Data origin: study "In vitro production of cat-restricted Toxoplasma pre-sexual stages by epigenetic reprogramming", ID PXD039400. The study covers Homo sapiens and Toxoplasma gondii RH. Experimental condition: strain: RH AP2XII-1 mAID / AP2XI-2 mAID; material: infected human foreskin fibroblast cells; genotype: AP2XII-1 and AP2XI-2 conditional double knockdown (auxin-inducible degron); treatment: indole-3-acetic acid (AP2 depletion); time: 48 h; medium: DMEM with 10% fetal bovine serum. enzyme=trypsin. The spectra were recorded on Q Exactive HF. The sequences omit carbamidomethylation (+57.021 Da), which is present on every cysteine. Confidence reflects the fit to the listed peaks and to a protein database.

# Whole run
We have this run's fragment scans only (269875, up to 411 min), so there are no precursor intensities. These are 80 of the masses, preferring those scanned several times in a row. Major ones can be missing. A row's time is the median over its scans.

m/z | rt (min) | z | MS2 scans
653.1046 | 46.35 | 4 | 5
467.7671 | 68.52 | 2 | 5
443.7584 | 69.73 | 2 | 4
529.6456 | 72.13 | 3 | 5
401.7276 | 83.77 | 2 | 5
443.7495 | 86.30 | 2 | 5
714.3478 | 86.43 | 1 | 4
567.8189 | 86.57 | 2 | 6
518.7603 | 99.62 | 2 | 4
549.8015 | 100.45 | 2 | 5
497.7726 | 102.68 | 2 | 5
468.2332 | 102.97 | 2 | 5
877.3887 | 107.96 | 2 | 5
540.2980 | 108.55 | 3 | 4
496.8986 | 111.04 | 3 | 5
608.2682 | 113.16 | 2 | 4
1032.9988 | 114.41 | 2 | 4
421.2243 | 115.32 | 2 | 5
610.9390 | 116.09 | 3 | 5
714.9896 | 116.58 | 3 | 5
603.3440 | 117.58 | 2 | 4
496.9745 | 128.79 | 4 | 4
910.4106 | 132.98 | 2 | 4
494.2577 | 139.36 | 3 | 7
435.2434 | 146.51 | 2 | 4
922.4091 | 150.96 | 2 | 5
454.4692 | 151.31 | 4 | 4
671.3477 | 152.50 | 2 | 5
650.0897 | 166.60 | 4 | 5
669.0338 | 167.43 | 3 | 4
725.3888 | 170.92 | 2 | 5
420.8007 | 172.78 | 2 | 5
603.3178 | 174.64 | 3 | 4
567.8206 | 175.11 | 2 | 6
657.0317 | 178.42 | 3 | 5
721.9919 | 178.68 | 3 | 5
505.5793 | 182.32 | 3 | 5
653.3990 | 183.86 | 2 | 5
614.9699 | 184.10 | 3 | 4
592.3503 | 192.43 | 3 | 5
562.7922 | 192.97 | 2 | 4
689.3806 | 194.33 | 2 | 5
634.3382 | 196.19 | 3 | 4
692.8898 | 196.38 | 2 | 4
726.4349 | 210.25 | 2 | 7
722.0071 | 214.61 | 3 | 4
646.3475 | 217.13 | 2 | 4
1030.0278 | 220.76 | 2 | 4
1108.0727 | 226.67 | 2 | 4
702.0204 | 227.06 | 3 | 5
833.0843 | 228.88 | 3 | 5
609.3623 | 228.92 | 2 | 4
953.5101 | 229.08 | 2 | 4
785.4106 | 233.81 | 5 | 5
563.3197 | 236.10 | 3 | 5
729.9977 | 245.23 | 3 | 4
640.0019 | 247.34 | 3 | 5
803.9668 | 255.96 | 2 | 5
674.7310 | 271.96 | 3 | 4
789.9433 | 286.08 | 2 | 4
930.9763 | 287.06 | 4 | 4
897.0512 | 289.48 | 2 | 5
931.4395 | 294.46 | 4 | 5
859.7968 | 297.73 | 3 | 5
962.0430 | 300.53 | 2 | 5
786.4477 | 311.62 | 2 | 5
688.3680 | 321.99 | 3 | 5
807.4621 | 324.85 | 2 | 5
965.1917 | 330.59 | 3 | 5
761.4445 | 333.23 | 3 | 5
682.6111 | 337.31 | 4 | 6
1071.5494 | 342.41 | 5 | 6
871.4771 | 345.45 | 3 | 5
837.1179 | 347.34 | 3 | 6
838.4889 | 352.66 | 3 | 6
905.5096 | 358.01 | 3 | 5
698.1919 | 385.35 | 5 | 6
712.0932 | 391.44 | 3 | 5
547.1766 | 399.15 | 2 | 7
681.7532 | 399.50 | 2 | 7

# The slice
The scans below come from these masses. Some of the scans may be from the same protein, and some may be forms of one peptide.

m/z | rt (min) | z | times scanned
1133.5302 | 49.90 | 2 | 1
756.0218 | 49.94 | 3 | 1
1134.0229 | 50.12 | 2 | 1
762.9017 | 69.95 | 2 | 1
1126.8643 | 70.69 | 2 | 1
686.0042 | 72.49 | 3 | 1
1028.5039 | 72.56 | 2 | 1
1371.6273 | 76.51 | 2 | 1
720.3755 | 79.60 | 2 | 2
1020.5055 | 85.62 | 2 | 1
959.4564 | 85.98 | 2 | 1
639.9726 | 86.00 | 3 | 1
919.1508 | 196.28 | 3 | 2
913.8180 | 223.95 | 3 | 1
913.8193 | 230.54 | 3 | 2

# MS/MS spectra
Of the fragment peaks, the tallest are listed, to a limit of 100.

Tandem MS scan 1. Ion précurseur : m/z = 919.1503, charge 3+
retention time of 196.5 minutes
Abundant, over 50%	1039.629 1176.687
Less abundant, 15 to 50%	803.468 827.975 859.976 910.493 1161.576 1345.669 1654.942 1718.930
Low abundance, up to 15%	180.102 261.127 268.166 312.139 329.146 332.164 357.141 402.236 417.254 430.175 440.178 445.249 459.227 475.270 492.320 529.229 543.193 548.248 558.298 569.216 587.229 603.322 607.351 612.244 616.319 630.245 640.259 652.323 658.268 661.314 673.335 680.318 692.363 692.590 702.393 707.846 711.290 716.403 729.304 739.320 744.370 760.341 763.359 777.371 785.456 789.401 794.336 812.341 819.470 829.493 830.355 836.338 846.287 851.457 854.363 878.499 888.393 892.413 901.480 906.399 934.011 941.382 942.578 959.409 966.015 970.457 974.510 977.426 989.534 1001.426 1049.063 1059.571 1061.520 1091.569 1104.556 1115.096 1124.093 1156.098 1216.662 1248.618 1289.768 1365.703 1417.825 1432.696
Peptide: IM[Oxidation]AIESFQTPGM[Oxidation]QIHPLLLQNVSR (prob. 99%)
Peaks accounted for: 261.127 b2 | 268.166 b3-CH4SO | 332.164 b3 | 417.254 a4 | 430.175 int PGM[Oxidation]Q | 445.249 b4 | 475.270 y4 | 603.322 y5 | 661.314 b6 | 680.318 int PGM[Oxidation]QIH | 716.403 y6 | 827.975 y15-CH4SO++ | 829.493 y7 | 851.457 y15-NH3++ | 859.976 y15++ | 878.499 y16-CH4SO++ | 901.480 y16-H2O++ | 910.493 y16++ | 942.578 y8 | 966.015 y17-NH3++ | 974.510 y17++ | 1039.629 y9 | 1059.571 y19-CH4SO++ | 1091.569 y19++ | 1124.093 y20-CH4SO++ | 1156.098 y20++ | 1176.687 y10 | 1289.768 y11 | 1417.825 y12 | 1654.942 y15-CH4SO | 1718.930 y15

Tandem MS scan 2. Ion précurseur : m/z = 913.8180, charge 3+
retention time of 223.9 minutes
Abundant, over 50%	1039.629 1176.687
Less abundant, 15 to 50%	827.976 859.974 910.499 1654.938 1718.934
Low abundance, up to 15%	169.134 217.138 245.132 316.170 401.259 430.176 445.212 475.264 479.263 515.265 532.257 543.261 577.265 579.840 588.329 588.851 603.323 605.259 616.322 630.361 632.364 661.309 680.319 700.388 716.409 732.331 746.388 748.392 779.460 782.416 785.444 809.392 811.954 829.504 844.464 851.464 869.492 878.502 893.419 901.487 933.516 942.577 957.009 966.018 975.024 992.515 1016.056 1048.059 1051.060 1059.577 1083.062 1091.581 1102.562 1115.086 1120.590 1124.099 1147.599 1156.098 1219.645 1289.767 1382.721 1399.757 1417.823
Compared with scan 1, this peptide measures about 16.00 Da lighter. Recurring here: that scan's y10, y11, y12, y15, y15++, y16++, y19++ and y20++. Moved by the same mass: that scan's b2 to 245.132, b3 to 316.170.
Peptide: IMAIESFQTPGM[Oxidation]QIHPLLLQNVSR (prob. 99%)
Peaks accounted for: 217.138 a2 | 245.132 b2 | 316.170 b3 | 430.176 int PGM[Oxidation]Q | 445.212 int MAIE | 475.264 y4 | 543.261 int PGM[Oxidation]QI | 579.840 y10-H2O++ | 588.851 y10++ | 603.323 y5 | 680.319 int PGM[Oxidation]QIH | 716.409 y6 | 827.976 y15-CH4SO++ | 851.464 y15-NH3++ | 859.974 y15++ | 878.502 y16-CH4SO++ | 901.487 y16-H2O++ | 910.499 y16++ | 942.577 y8 | 966.018 y17-NH3++ | 1016.056 y18-CH4SO++ | 1039.629 y9 | 1048.059 y18++ | 1059.577 y19-CH4SO++ | 1083.062 y19-NH3++ | 1091.581 y19++ | 1124.099 b20-H2O++ | 1147.599 y20-NH3++ | 1156.098 y20++ | 1176.687 y10 | 1289.767 y11 | 1417.823 y12 | 1654.938 y15-CH4SO | 1718.934 y15

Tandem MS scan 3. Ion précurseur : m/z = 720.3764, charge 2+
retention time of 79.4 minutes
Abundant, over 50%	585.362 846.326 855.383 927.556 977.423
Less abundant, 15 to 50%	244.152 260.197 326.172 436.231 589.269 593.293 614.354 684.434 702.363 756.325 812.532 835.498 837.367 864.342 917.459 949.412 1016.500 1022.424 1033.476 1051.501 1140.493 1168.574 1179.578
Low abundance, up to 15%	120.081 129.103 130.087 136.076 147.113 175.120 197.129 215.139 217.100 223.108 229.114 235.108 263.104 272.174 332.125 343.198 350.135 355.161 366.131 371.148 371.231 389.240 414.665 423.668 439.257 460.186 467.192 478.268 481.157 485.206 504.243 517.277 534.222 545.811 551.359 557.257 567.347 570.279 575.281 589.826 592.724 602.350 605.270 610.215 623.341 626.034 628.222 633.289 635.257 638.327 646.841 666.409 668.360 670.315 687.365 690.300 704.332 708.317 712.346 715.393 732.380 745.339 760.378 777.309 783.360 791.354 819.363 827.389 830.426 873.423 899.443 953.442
Peptide: FDSYDKVPVELK (prob. 99%)
Peaks accounted for: 120.081 immonium F | 129.103 y1-H2O | 130.087 y1-NH3 | 136.076 immonium Y | 147.113 y1 | 235.108 a2 | 260.197 y2 | 263.104 b2 | 326.172 int PVE | 332.125 b3-H2O | 343.198 int DKV | 350.135 b3 | 366.131 int DSY | 371.231 y3-H2O | 389.240 y3 | 439.257 int PVEL | 481.157 int DSYD | 545.811 y9++ | 567.347 y5-H2O | 585.362 y5 | 610.215 b5-H2O | 628.222 b5 | 638.327 b11-H2O++ | 646.841 y11++ | 684.434 y6 | 756.325 b6 | 812.532 y7 | 827.389 a7 | 837.367 b7-H2O | 855.383 b7 | 927.556 y8 | 1051.501 b9

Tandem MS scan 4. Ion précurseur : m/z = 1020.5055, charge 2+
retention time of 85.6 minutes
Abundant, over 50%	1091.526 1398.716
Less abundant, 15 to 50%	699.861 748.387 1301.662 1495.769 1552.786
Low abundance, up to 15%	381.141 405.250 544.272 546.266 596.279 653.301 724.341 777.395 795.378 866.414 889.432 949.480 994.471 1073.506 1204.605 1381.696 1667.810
Peptide: MLQDGPPPLPQAAAGGGSGYR (prob. 99%)
Peaks accounted for: 405.250 int PPPL | 546.266 y12++ | 596.279 y6 | 653.301 y7 | 699.861 y15++ | 724.341 y8 | 748.387 y16++ | 795.378 y9 | 866.414 y10 | 889.432 y19-H2O++ | 949.480 b9 | 994.471 y11 | 1073.506 y12-H2O | 1091.526 y12 | 1204.605 y13 | 1301.662 y14 | 1381.696 y15-NH3 | 1398.716 y15 | 1495.769 y16 | 1552.786 y17 | 1667.810 y18

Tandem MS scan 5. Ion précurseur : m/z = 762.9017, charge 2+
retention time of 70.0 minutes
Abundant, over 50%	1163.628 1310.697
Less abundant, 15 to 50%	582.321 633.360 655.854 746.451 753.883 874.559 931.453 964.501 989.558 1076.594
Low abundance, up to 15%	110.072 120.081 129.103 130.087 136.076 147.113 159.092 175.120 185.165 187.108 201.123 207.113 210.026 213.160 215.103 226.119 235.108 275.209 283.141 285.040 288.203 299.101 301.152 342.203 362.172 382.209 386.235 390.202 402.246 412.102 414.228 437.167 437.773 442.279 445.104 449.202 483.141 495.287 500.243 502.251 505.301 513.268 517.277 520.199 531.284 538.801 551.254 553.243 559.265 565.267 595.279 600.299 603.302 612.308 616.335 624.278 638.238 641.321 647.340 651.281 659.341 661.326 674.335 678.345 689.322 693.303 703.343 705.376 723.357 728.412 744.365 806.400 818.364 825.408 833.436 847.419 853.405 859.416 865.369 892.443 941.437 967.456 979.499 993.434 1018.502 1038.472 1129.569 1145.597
Peptide: DVFSSDKLQSTGIK (prob. 99%)
Peaks accounted for: 120.081 immonium F | 129.103 y1-H2O | 130.087 y1-NH3 | 147.113 y1 | 187.108 a2 | 207.113 int FS-CO | 215.103 b2 | 235.108 int FS | 362.172 b3 | 437.167 int FSSD | 437.773 y8++ | 449.202 b4 | 495.287 y9++ | 505.301 y5 | 538.801 y10++ | 582.321 y11++ | 616.335 y6-NH3 | 633.360 y6 | 647.340 y12-NH3++ | 655.854 y12++ | 746.451 y7 | 892.443 b8 | 989.558 y9 | 1076.594 y10 | 1163.628 y11 | 1310.697 y12

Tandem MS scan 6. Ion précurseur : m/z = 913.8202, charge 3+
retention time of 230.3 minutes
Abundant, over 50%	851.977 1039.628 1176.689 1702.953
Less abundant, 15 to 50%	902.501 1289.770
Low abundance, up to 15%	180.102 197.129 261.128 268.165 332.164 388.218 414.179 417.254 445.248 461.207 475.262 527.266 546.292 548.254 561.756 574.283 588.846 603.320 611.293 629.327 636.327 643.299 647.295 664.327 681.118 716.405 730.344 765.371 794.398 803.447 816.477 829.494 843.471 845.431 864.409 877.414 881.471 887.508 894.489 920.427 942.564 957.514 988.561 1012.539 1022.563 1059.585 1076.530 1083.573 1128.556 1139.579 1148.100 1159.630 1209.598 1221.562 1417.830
The same precursor as scan 2, but 6 min later. A modification may sit on another residue here, which would move the fragments between the two sites. Recurring here: scan 2's y5, y6, y8, y9, y10, y10++, y11 and y12.
Peptide: IM[Oxidation]AIESFQTPGMQIHPLLLQNVSR (prob. 99%)
Peaks accounted for: 197.129 b2-CH4SO | 261.128 b2 | 268.165 b3-CH4SO | 332.164 b3 | 414.179 int PGMQ | 417.254 a4 | 445.248 b4 | 461.207 int M[Oxidation]AIE | 475.262 y4 | 527.266 int PGMQI | 546.292 a5 | 574.283 b5 | 588.846 y10++ | 603.320 y5 | 664.327 int PGMQIH | 716.405 y6 | 803.447 y14++ | 829.494 y7 | 843.471 y15-NH3++ | 851.977 y15++ | 902.501 y16++ | 942.564 y8 | 957.514 y17-H2O++ | 1039.628 y9 | 1083.573 y19++ | 1139.579 y20-NH3++ | 1148.100 y20++ | 1176.689 y10 | 1289.770 y11 | 1417.830 y12 | 1702.953 y15

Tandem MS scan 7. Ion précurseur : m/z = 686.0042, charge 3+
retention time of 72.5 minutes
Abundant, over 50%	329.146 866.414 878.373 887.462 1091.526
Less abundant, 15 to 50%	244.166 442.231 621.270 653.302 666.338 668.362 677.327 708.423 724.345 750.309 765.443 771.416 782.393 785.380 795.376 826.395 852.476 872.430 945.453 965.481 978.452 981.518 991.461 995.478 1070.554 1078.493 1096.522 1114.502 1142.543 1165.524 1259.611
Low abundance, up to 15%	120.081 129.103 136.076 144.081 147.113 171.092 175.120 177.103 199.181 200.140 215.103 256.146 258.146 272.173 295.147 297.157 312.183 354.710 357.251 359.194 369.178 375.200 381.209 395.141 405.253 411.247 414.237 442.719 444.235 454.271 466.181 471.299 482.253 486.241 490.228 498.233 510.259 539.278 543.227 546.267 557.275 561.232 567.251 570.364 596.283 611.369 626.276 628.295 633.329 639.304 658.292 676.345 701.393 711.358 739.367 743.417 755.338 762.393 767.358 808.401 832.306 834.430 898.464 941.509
Relative to scan 4, the neutral mass is about 15.99 Da heavier. The peaks in common include scan 4's y6, y7, y8, y9, y10, y12 and y12++. Shifted by that mass: that scan's b9 to 965.481.
Peptide: M[Oxidation]LQDGPPPLPQAAAGGGSGYR (prob. 99%)
Peaks accounted for: 136.076 immonium Y | 175.120 y1 | 297.157 int PQA | 405.253 int PPPL | 543.227 b5-H2O | 546.267 y12++ | 561.232 b5 | 596.283 y6 | 653.302 y7 | 658.292 b6 | 724.345 y8 | 755.338 b7 | 795.376 y9 | 866.414 y10 | 965.481 b9 | 1091.526 y12

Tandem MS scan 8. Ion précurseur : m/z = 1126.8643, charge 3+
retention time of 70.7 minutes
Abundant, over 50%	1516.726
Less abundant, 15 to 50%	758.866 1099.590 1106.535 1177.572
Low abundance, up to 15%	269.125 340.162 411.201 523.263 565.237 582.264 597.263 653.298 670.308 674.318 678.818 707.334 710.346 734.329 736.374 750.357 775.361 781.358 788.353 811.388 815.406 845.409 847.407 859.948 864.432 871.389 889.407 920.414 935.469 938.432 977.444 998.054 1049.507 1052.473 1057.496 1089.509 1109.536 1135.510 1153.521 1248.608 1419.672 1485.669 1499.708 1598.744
Peptide: YTPPNTTYNTPAGGQGEIPGNAAGNAQGGVYNAR (prob. 90%)
Peaks accounted for: 269.125 int PGN | 340.162 int PGNA | 411.201 int PAGGQ | 523.263 y4 | 674.318 b6 | 710.346 y15++ | 736.374 y7 | 750.357 y16-NH3++ | 758.866 y16++ | 775.361 b7 | 815.406 y17++ | 847.407 y8-NH3 | 864.432 y8 | 920.414 b8-H2O | 935.469 y9 | 938.432 b8 | 1049.507 y10 | 1052.473 b9 | 1089.509 y11-NH3 | 1106.535 y11 | 1135.510 b10-H2O | 1153.521 b10 | 1177.572 y12 | 1248.608 y13 | 1419.672 y15 | 1499.708 y16-NH3 | 1516.726 y16

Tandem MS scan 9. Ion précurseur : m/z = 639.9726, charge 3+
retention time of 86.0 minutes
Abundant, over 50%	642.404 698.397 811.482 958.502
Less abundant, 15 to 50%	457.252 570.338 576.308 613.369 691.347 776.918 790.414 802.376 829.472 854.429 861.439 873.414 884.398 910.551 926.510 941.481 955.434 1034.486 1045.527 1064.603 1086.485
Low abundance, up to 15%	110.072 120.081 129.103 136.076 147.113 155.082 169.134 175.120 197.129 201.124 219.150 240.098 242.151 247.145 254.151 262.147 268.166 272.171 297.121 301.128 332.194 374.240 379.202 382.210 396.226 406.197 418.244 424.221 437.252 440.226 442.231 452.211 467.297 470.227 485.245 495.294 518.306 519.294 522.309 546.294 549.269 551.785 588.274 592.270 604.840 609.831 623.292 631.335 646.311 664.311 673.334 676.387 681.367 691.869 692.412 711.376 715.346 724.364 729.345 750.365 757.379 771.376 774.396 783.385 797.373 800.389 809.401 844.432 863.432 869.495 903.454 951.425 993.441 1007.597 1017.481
Peptide: [Acetyl]-MDSQQQLSPAVDSAVGSR (prob. 99%)
Peaks accounted for: 175.120 y1 | 262.147 y2 | 418.244 y4 | 576.308 y6 | 673.334 y7-H2O | 691.347 y7 | 790.414 y8 | 844.432 y9-NH3 | 861.439 y9 | 941.481 y10-NH3 | 958.502 y10 | 1045.527 y11
Probable co-eluting peptide: TDGPVIQLPNAR, 2+, precursor 640.85. Ions: 457.252 y4 | 470.227 b5 | 570.338 y5 | 698.397 y6 | 811.482 y7 | 910.551 y8 | 1007.597 y9

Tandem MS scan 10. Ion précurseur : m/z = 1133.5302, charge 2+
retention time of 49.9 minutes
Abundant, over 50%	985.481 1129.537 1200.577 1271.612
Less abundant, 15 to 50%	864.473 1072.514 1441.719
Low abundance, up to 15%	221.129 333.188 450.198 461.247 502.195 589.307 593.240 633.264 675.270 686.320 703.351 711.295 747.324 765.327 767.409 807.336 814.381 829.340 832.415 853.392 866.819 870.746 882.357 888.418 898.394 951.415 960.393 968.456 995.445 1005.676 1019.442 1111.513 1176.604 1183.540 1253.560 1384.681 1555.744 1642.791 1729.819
Peptide: TFNSSSSNGLAAGSPGQNQQTGR (prob. 99%)
Peaks accounted for: 221.129 a2 | 333.188 y3 | 450.198 b4 | 461.247 y4 | 589.307 y5 | 686.320 y6-NH3 | 703.351 y6 | 711.295 b7 | 807.336 b8-H2O | 814.381 y7-NH3 | 882.357 b9 | 888.418 y8 | 968.456 y9-NH3 | 985.481 y9 | 995.445 b10 | 1072.514 y10 | 1111.513 y11-H2O | 1129.537 y11 | 1183.540 y12-NH3 | 1200.577 y12 | 1271.612 y13 | 1384.681 y14 | 1441.719 y15 | 1555.744 y16 | 1642.791 y17 | 1729.819 y18

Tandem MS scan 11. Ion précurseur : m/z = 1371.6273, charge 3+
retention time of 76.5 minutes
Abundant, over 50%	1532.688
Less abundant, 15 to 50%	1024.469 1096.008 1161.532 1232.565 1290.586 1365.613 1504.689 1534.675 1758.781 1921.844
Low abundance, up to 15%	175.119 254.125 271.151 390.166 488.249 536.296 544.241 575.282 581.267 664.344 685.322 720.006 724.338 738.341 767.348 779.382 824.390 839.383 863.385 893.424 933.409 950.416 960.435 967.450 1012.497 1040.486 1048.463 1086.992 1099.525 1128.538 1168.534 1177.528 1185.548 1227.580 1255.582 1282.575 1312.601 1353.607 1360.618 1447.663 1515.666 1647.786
Peptide: NRPPAQDNFSGAGGYPEYPSSSNALSSQAHGQTYSPTDR with an M+1 precursor (prob. 99%)
Peaks accounted for: 175.119 y1 | 254.125 b2-NH3 | 271.151 b2 | 390.166 int YPE | 488.249 y4 | 536.296 b5 | 575.282 y5 | 581.267 y10++ | 664.344 b6 | 685.322 b14++ | 724.338 y13++ | 738.341 y6 | 779.382 b7 | 824.390 y15++ | 839.383 y7 | 893.424 b8 | 950.416 y8-NH3 | 960.435 y18++ | 967.450 y8 | 1012.497 a9 | 1024.469 y9 | 1040.486 b9 | 1086.992 y21-H2O++ | 1096.008 y21++ | 1161.532 y10 | 1168.534 y22-H2O++ | 1177.528 y22++ | 1227.580 a12 | 1232.565 y11 | 1255.582 b12 | 1290.586 y24++ | 1312.601 b13 | 1360.618 y12 | 1365.613 precursor-NH3+++ | 1447.663 y13 | 1504.689 a15 | 1515.666 b15-NH3 | 1532.688 b15 | 1534.675 y14 | 1647.786 y15 | 1758.781 b17 | 1921.844 b18

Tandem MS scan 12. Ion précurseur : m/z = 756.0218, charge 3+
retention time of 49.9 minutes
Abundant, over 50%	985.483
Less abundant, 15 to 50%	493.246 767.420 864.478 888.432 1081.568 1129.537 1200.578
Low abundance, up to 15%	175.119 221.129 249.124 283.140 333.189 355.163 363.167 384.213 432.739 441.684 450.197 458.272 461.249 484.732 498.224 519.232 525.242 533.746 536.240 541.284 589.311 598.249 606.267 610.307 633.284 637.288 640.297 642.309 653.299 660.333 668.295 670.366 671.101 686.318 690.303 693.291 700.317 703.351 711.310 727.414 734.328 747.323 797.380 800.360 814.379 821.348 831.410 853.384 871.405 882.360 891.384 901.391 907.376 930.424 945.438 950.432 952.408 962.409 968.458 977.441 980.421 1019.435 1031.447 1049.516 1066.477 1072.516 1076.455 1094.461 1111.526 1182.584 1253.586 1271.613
The same neutral mass as scan 10, in a different charge state and at about the same time. Recurring here: that scan's y5, y6, y8, y9, y10, y11, y12 and y13.
Peptide: TFNSSSSNGLAAGSPGQNQQTGR (prob. 99%)
Peaks accounted for: 175.119 y1 | 221.129 a2 | 249.124 b2 | 283.140 int PGQ | 333.189 y3 | 363.167 b3 | 450.197 b4 | 461.249 y4 | 484.732 y9-NH3++ | 493.246 y9++ | 525.242 int PGQNQ | 589.311 y5 | 653.299 int PGQNQQ | 686.318 y6-NH3 | 693.291 b7-H2O | 703.351 y6 | 814.379 y7-NH3 | 831.410 y7 | 871.405 y8-NH3 | 882.360 b9 | 888.432 y8 | 968.458 y9-NH3 | 977.441 b10-H2O | 985.483 y9 | 1066.477 b11 | 1072.516 y10 | 1111.526 y11-H2O | 1129.537 y11 | 1200.578 y12 | 1271.613 y13

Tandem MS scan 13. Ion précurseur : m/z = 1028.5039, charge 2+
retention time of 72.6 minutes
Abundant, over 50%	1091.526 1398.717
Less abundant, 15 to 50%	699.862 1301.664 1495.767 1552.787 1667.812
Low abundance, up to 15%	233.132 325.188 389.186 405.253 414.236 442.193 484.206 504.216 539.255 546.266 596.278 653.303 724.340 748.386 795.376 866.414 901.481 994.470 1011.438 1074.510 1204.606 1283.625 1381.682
The same neutral mass as scan 7, in a different charge state and at about the same time. The peaks in common include scan 7's y6, y7, y8, y9, y10, y12 and y12++.
Peptide: M[Oxidation]LQDGPPPLPQAAAGGGSGYR (prob. 99%)
Peaks accounted for: 233.132 a2 | 325.188 b3-CH4SO | 389.186 b3 | 405.253 int PPPL | 504.216 b4 | 539.255 y5 | 546.266 y12++ | 596.278 y6 | 653.303 y7 | 699.862 y15++ | 724.340 y8 | 748.386 y16++ | 795.376 y9 | 866.414 y10 | 901.481 b9-CH4SO | 994.470 y11 | 1074.510 y12-NH3 | 1091.526 y12 | 1204.606 y13 | 1301.664 y14 | 1381.682 y15-NH3 | 1398.717 y15 | 1495.767 y16 | 1552.787 y17 | 1667.812 y18

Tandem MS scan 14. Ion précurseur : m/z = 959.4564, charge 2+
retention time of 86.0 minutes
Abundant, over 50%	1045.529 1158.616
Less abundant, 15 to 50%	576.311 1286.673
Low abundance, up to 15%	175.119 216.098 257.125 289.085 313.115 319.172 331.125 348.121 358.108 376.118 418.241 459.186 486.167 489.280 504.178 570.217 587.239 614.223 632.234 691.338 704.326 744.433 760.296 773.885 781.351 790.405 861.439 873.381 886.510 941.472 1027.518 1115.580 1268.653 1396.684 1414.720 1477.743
Same neutral mass as scan 9, in a different charge state and at about the same time. Recurring here: scan 9's y1, y4, y6, y7, y8, y9 and y11.
Peptide: [Acetyl]-MDSQQQLSPAVDSAVGSR (prob. 99%)
Peaks accounted for: 175.119 y1 | 216.098 int SQ | 257.125 int QQ | 289.085 b2 | 313.115 int DSQ-H2O | 319.172 y3 | 331.125 int DSQ | 348.121 a3 | 358.108 b3-H2O | 376.118 b3 | 418.241 y4 | 459.186 int DSQQ | 486.167 b4-H2O | 489.280 y5 | 504.178 b4 | 576.311 y6 | 614.223 b5-H2O | 632.234 b5 | 691.338 y7 | 760.296 b6 | 790.405 y8 | 861.439 y9 | 873.381 b7 | 941.472 y10-NH3 | 1027.518 y11-H2O | 1045.529 y11 | 1158.616 y12 | 1268.653 y13-H2O | 1286.673 y13 | 1414.720 y14

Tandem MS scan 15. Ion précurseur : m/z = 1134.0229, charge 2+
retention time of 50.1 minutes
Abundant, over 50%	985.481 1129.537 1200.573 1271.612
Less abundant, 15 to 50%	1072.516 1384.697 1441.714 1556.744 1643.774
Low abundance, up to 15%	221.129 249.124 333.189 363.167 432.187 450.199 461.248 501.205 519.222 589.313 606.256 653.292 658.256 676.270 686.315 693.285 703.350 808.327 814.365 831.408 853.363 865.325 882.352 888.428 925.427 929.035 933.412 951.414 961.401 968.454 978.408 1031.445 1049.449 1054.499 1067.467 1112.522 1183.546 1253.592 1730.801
Compared with scan 10, the neutral mass is about 0.99 Da heavier. Shared peaks include scan 10's y8, y9, y10, y11, y12, y13, y14 and y15. Moved by the same mass: scan 10's y16 to 1556.744, y17 to 1643.774, y18 to 1730.801.
Peptide: TFNSSSSN[Deamidated]GLAAGSPGQNQQTGR (prob. 99%)
Peaks accounted for: 221.129 a2 | 249.124 b2 | 333.189 y3 | 363.167 b3 | 432.187 b4-H2O | 450.199 b4 | 461.248 y4 | 519.222 b5-H2O | 589.313 y5 | 606.256 b6-H2O | 693.285 b7-H2O | 703.350 y6 | 831.408 y7 | 888.428 y8 | 968.454 y9-NH3 | 985.481 y9 | 1049.449 b11-H2O | 1054.499 y10-H2O | 1067.467 b11 | 1072.516 y10 | 1129.537 y11 | 1183.546 y12-NH3 | 1200.573 y12 | 1253.592 y13-H2O | 1271.612 y13 | 1384.697 y14 | 1441.714 y15 | 1556.744 y16 | 1643.774 y17 | 1730.801 y18

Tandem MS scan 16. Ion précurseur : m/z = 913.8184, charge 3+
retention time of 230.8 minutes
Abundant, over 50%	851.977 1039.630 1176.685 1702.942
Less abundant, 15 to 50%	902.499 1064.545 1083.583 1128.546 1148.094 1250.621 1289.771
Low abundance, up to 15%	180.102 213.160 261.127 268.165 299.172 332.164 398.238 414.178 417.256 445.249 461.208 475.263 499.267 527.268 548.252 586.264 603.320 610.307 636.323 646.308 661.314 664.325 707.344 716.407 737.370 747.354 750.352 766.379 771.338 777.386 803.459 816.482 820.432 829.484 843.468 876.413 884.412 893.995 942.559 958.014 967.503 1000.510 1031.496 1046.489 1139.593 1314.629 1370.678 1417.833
Same precursor as scan 2, but 7 min later. A modification may sit on another residue here, which would move the fragments between the two sites. The peaks in common include that scan's y4, y5, y6, y9, y10, y11 and y12.
Peptide: IM[Oxidation]AIESFQTPGMQIHPLLLQNVSR (prob. 99%)
Peaks accounted for: 261.127 b2 | 268.165 b3-CH4SO | 332.164 b3 | 414.178 int PGMQ | 417.256 a4 | 445.249 b4 | 461.208 int M[Oxidation]AIE | 475.263 y4 | 527.268 int PGMQI | 603.320 y5 | 661.314 b6 | 664.325 int PGMQIH | 716.407 y6 | 803.459 y14++ | 829.484 y7 | 843.468 y15-NH3++ | 851.977 y15++ | 893.995 y16-NH3++ | 902.499 y16++ | 958.014 y17-NH3++ | 1039.630 y9 | 1083.583 y19++ | 1139.593 y20-NH3++ | 1148.094 y20++ | 1176.685 y10 | 1289.771 y11 | 1417.833 y12 | 1702.942 y15

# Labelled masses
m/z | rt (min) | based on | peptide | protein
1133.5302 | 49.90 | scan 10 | TFNSSSSNGLAAGSPGQNQQTGR | RNA helicase (A0A7J6K0M8)
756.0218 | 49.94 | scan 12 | TFNSSSSNGLAAGSPGQNQQTGR | RNA helicase (A0A7J6K0M8)
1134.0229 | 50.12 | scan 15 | TFNSSSSN[Deamidated]GLAAGSPGQNQQTGR | RNA helicase (A0A7J6K0M8)
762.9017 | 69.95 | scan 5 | DVFSSDKLQSTGIK | RNA helicase (A0A7J6K0M8)
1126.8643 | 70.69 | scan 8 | YTPPNTTYNTPAGGQGEIPGNAAGNAQGGVYNAR | RNA helicase (A0A7J6K0M8)
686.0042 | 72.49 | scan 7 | M[Oxidation]LQDGPPPLPQAAAGGGSGYR | RNA helicase (A0A7J6K0M8)
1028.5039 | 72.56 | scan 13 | M[Oxidation]LQDGPPPLPQAAAGGGSGYR | RNA helicase (A0A7J6K0M8)
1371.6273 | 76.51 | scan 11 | NRPPAQDNFSGAGGYPEYPSSSNALSSQAHGQTYSPTDR with an M+1 precursor | RNA helicase (A0A7J6K0M8)
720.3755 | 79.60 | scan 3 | FDSYDKVPVELK | RNA helicase (A0A7J6K0M8)
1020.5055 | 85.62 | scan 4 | MLQDGPPPLPQAAAGGGSGYR | RNA helicase (A0A7J6K0M8)
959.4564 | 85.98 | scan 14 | [Acetyl]-MDSQQQLSPAVDSAVGSR | RNA helicase (A0A7J6K0M8)
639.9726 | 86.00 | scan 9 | [Acetyl]-MDSQQQLSPAVDSAVGSR | RNA helicase (A0A7J6K0M8)
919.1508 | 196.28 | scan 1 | IM[Oxidation]AIESFQTPGM[Oxidation]QIHPLLLQNVSR | RNA helicase (A0A7J6K0M8)
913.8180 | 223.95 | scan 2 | IMAIESFQTPGM[Oxidation]QIHPLLLQNVSR | RNA helicase (A0A7J6K0M8)
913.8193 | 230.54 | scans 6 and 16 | IM[Oxidation]AIESFQTPGMQIHPLLLQNVSR | RNA helicase (A0A7J6K0M8)

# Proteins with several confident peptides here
- Scans 1, 2, 3, 4, 5, 6, 7, 8, 9, 10, 11, 12, 13, 14, 15 and 16: 8 peptides of RNA helicase (TGRH88_045830, A0A7J6K0M8, Toxoplasma gondii). These scans cover residues 1-18, 38-99, 120-153, 192-217, 224-247 and 292-312 of its 734 residues.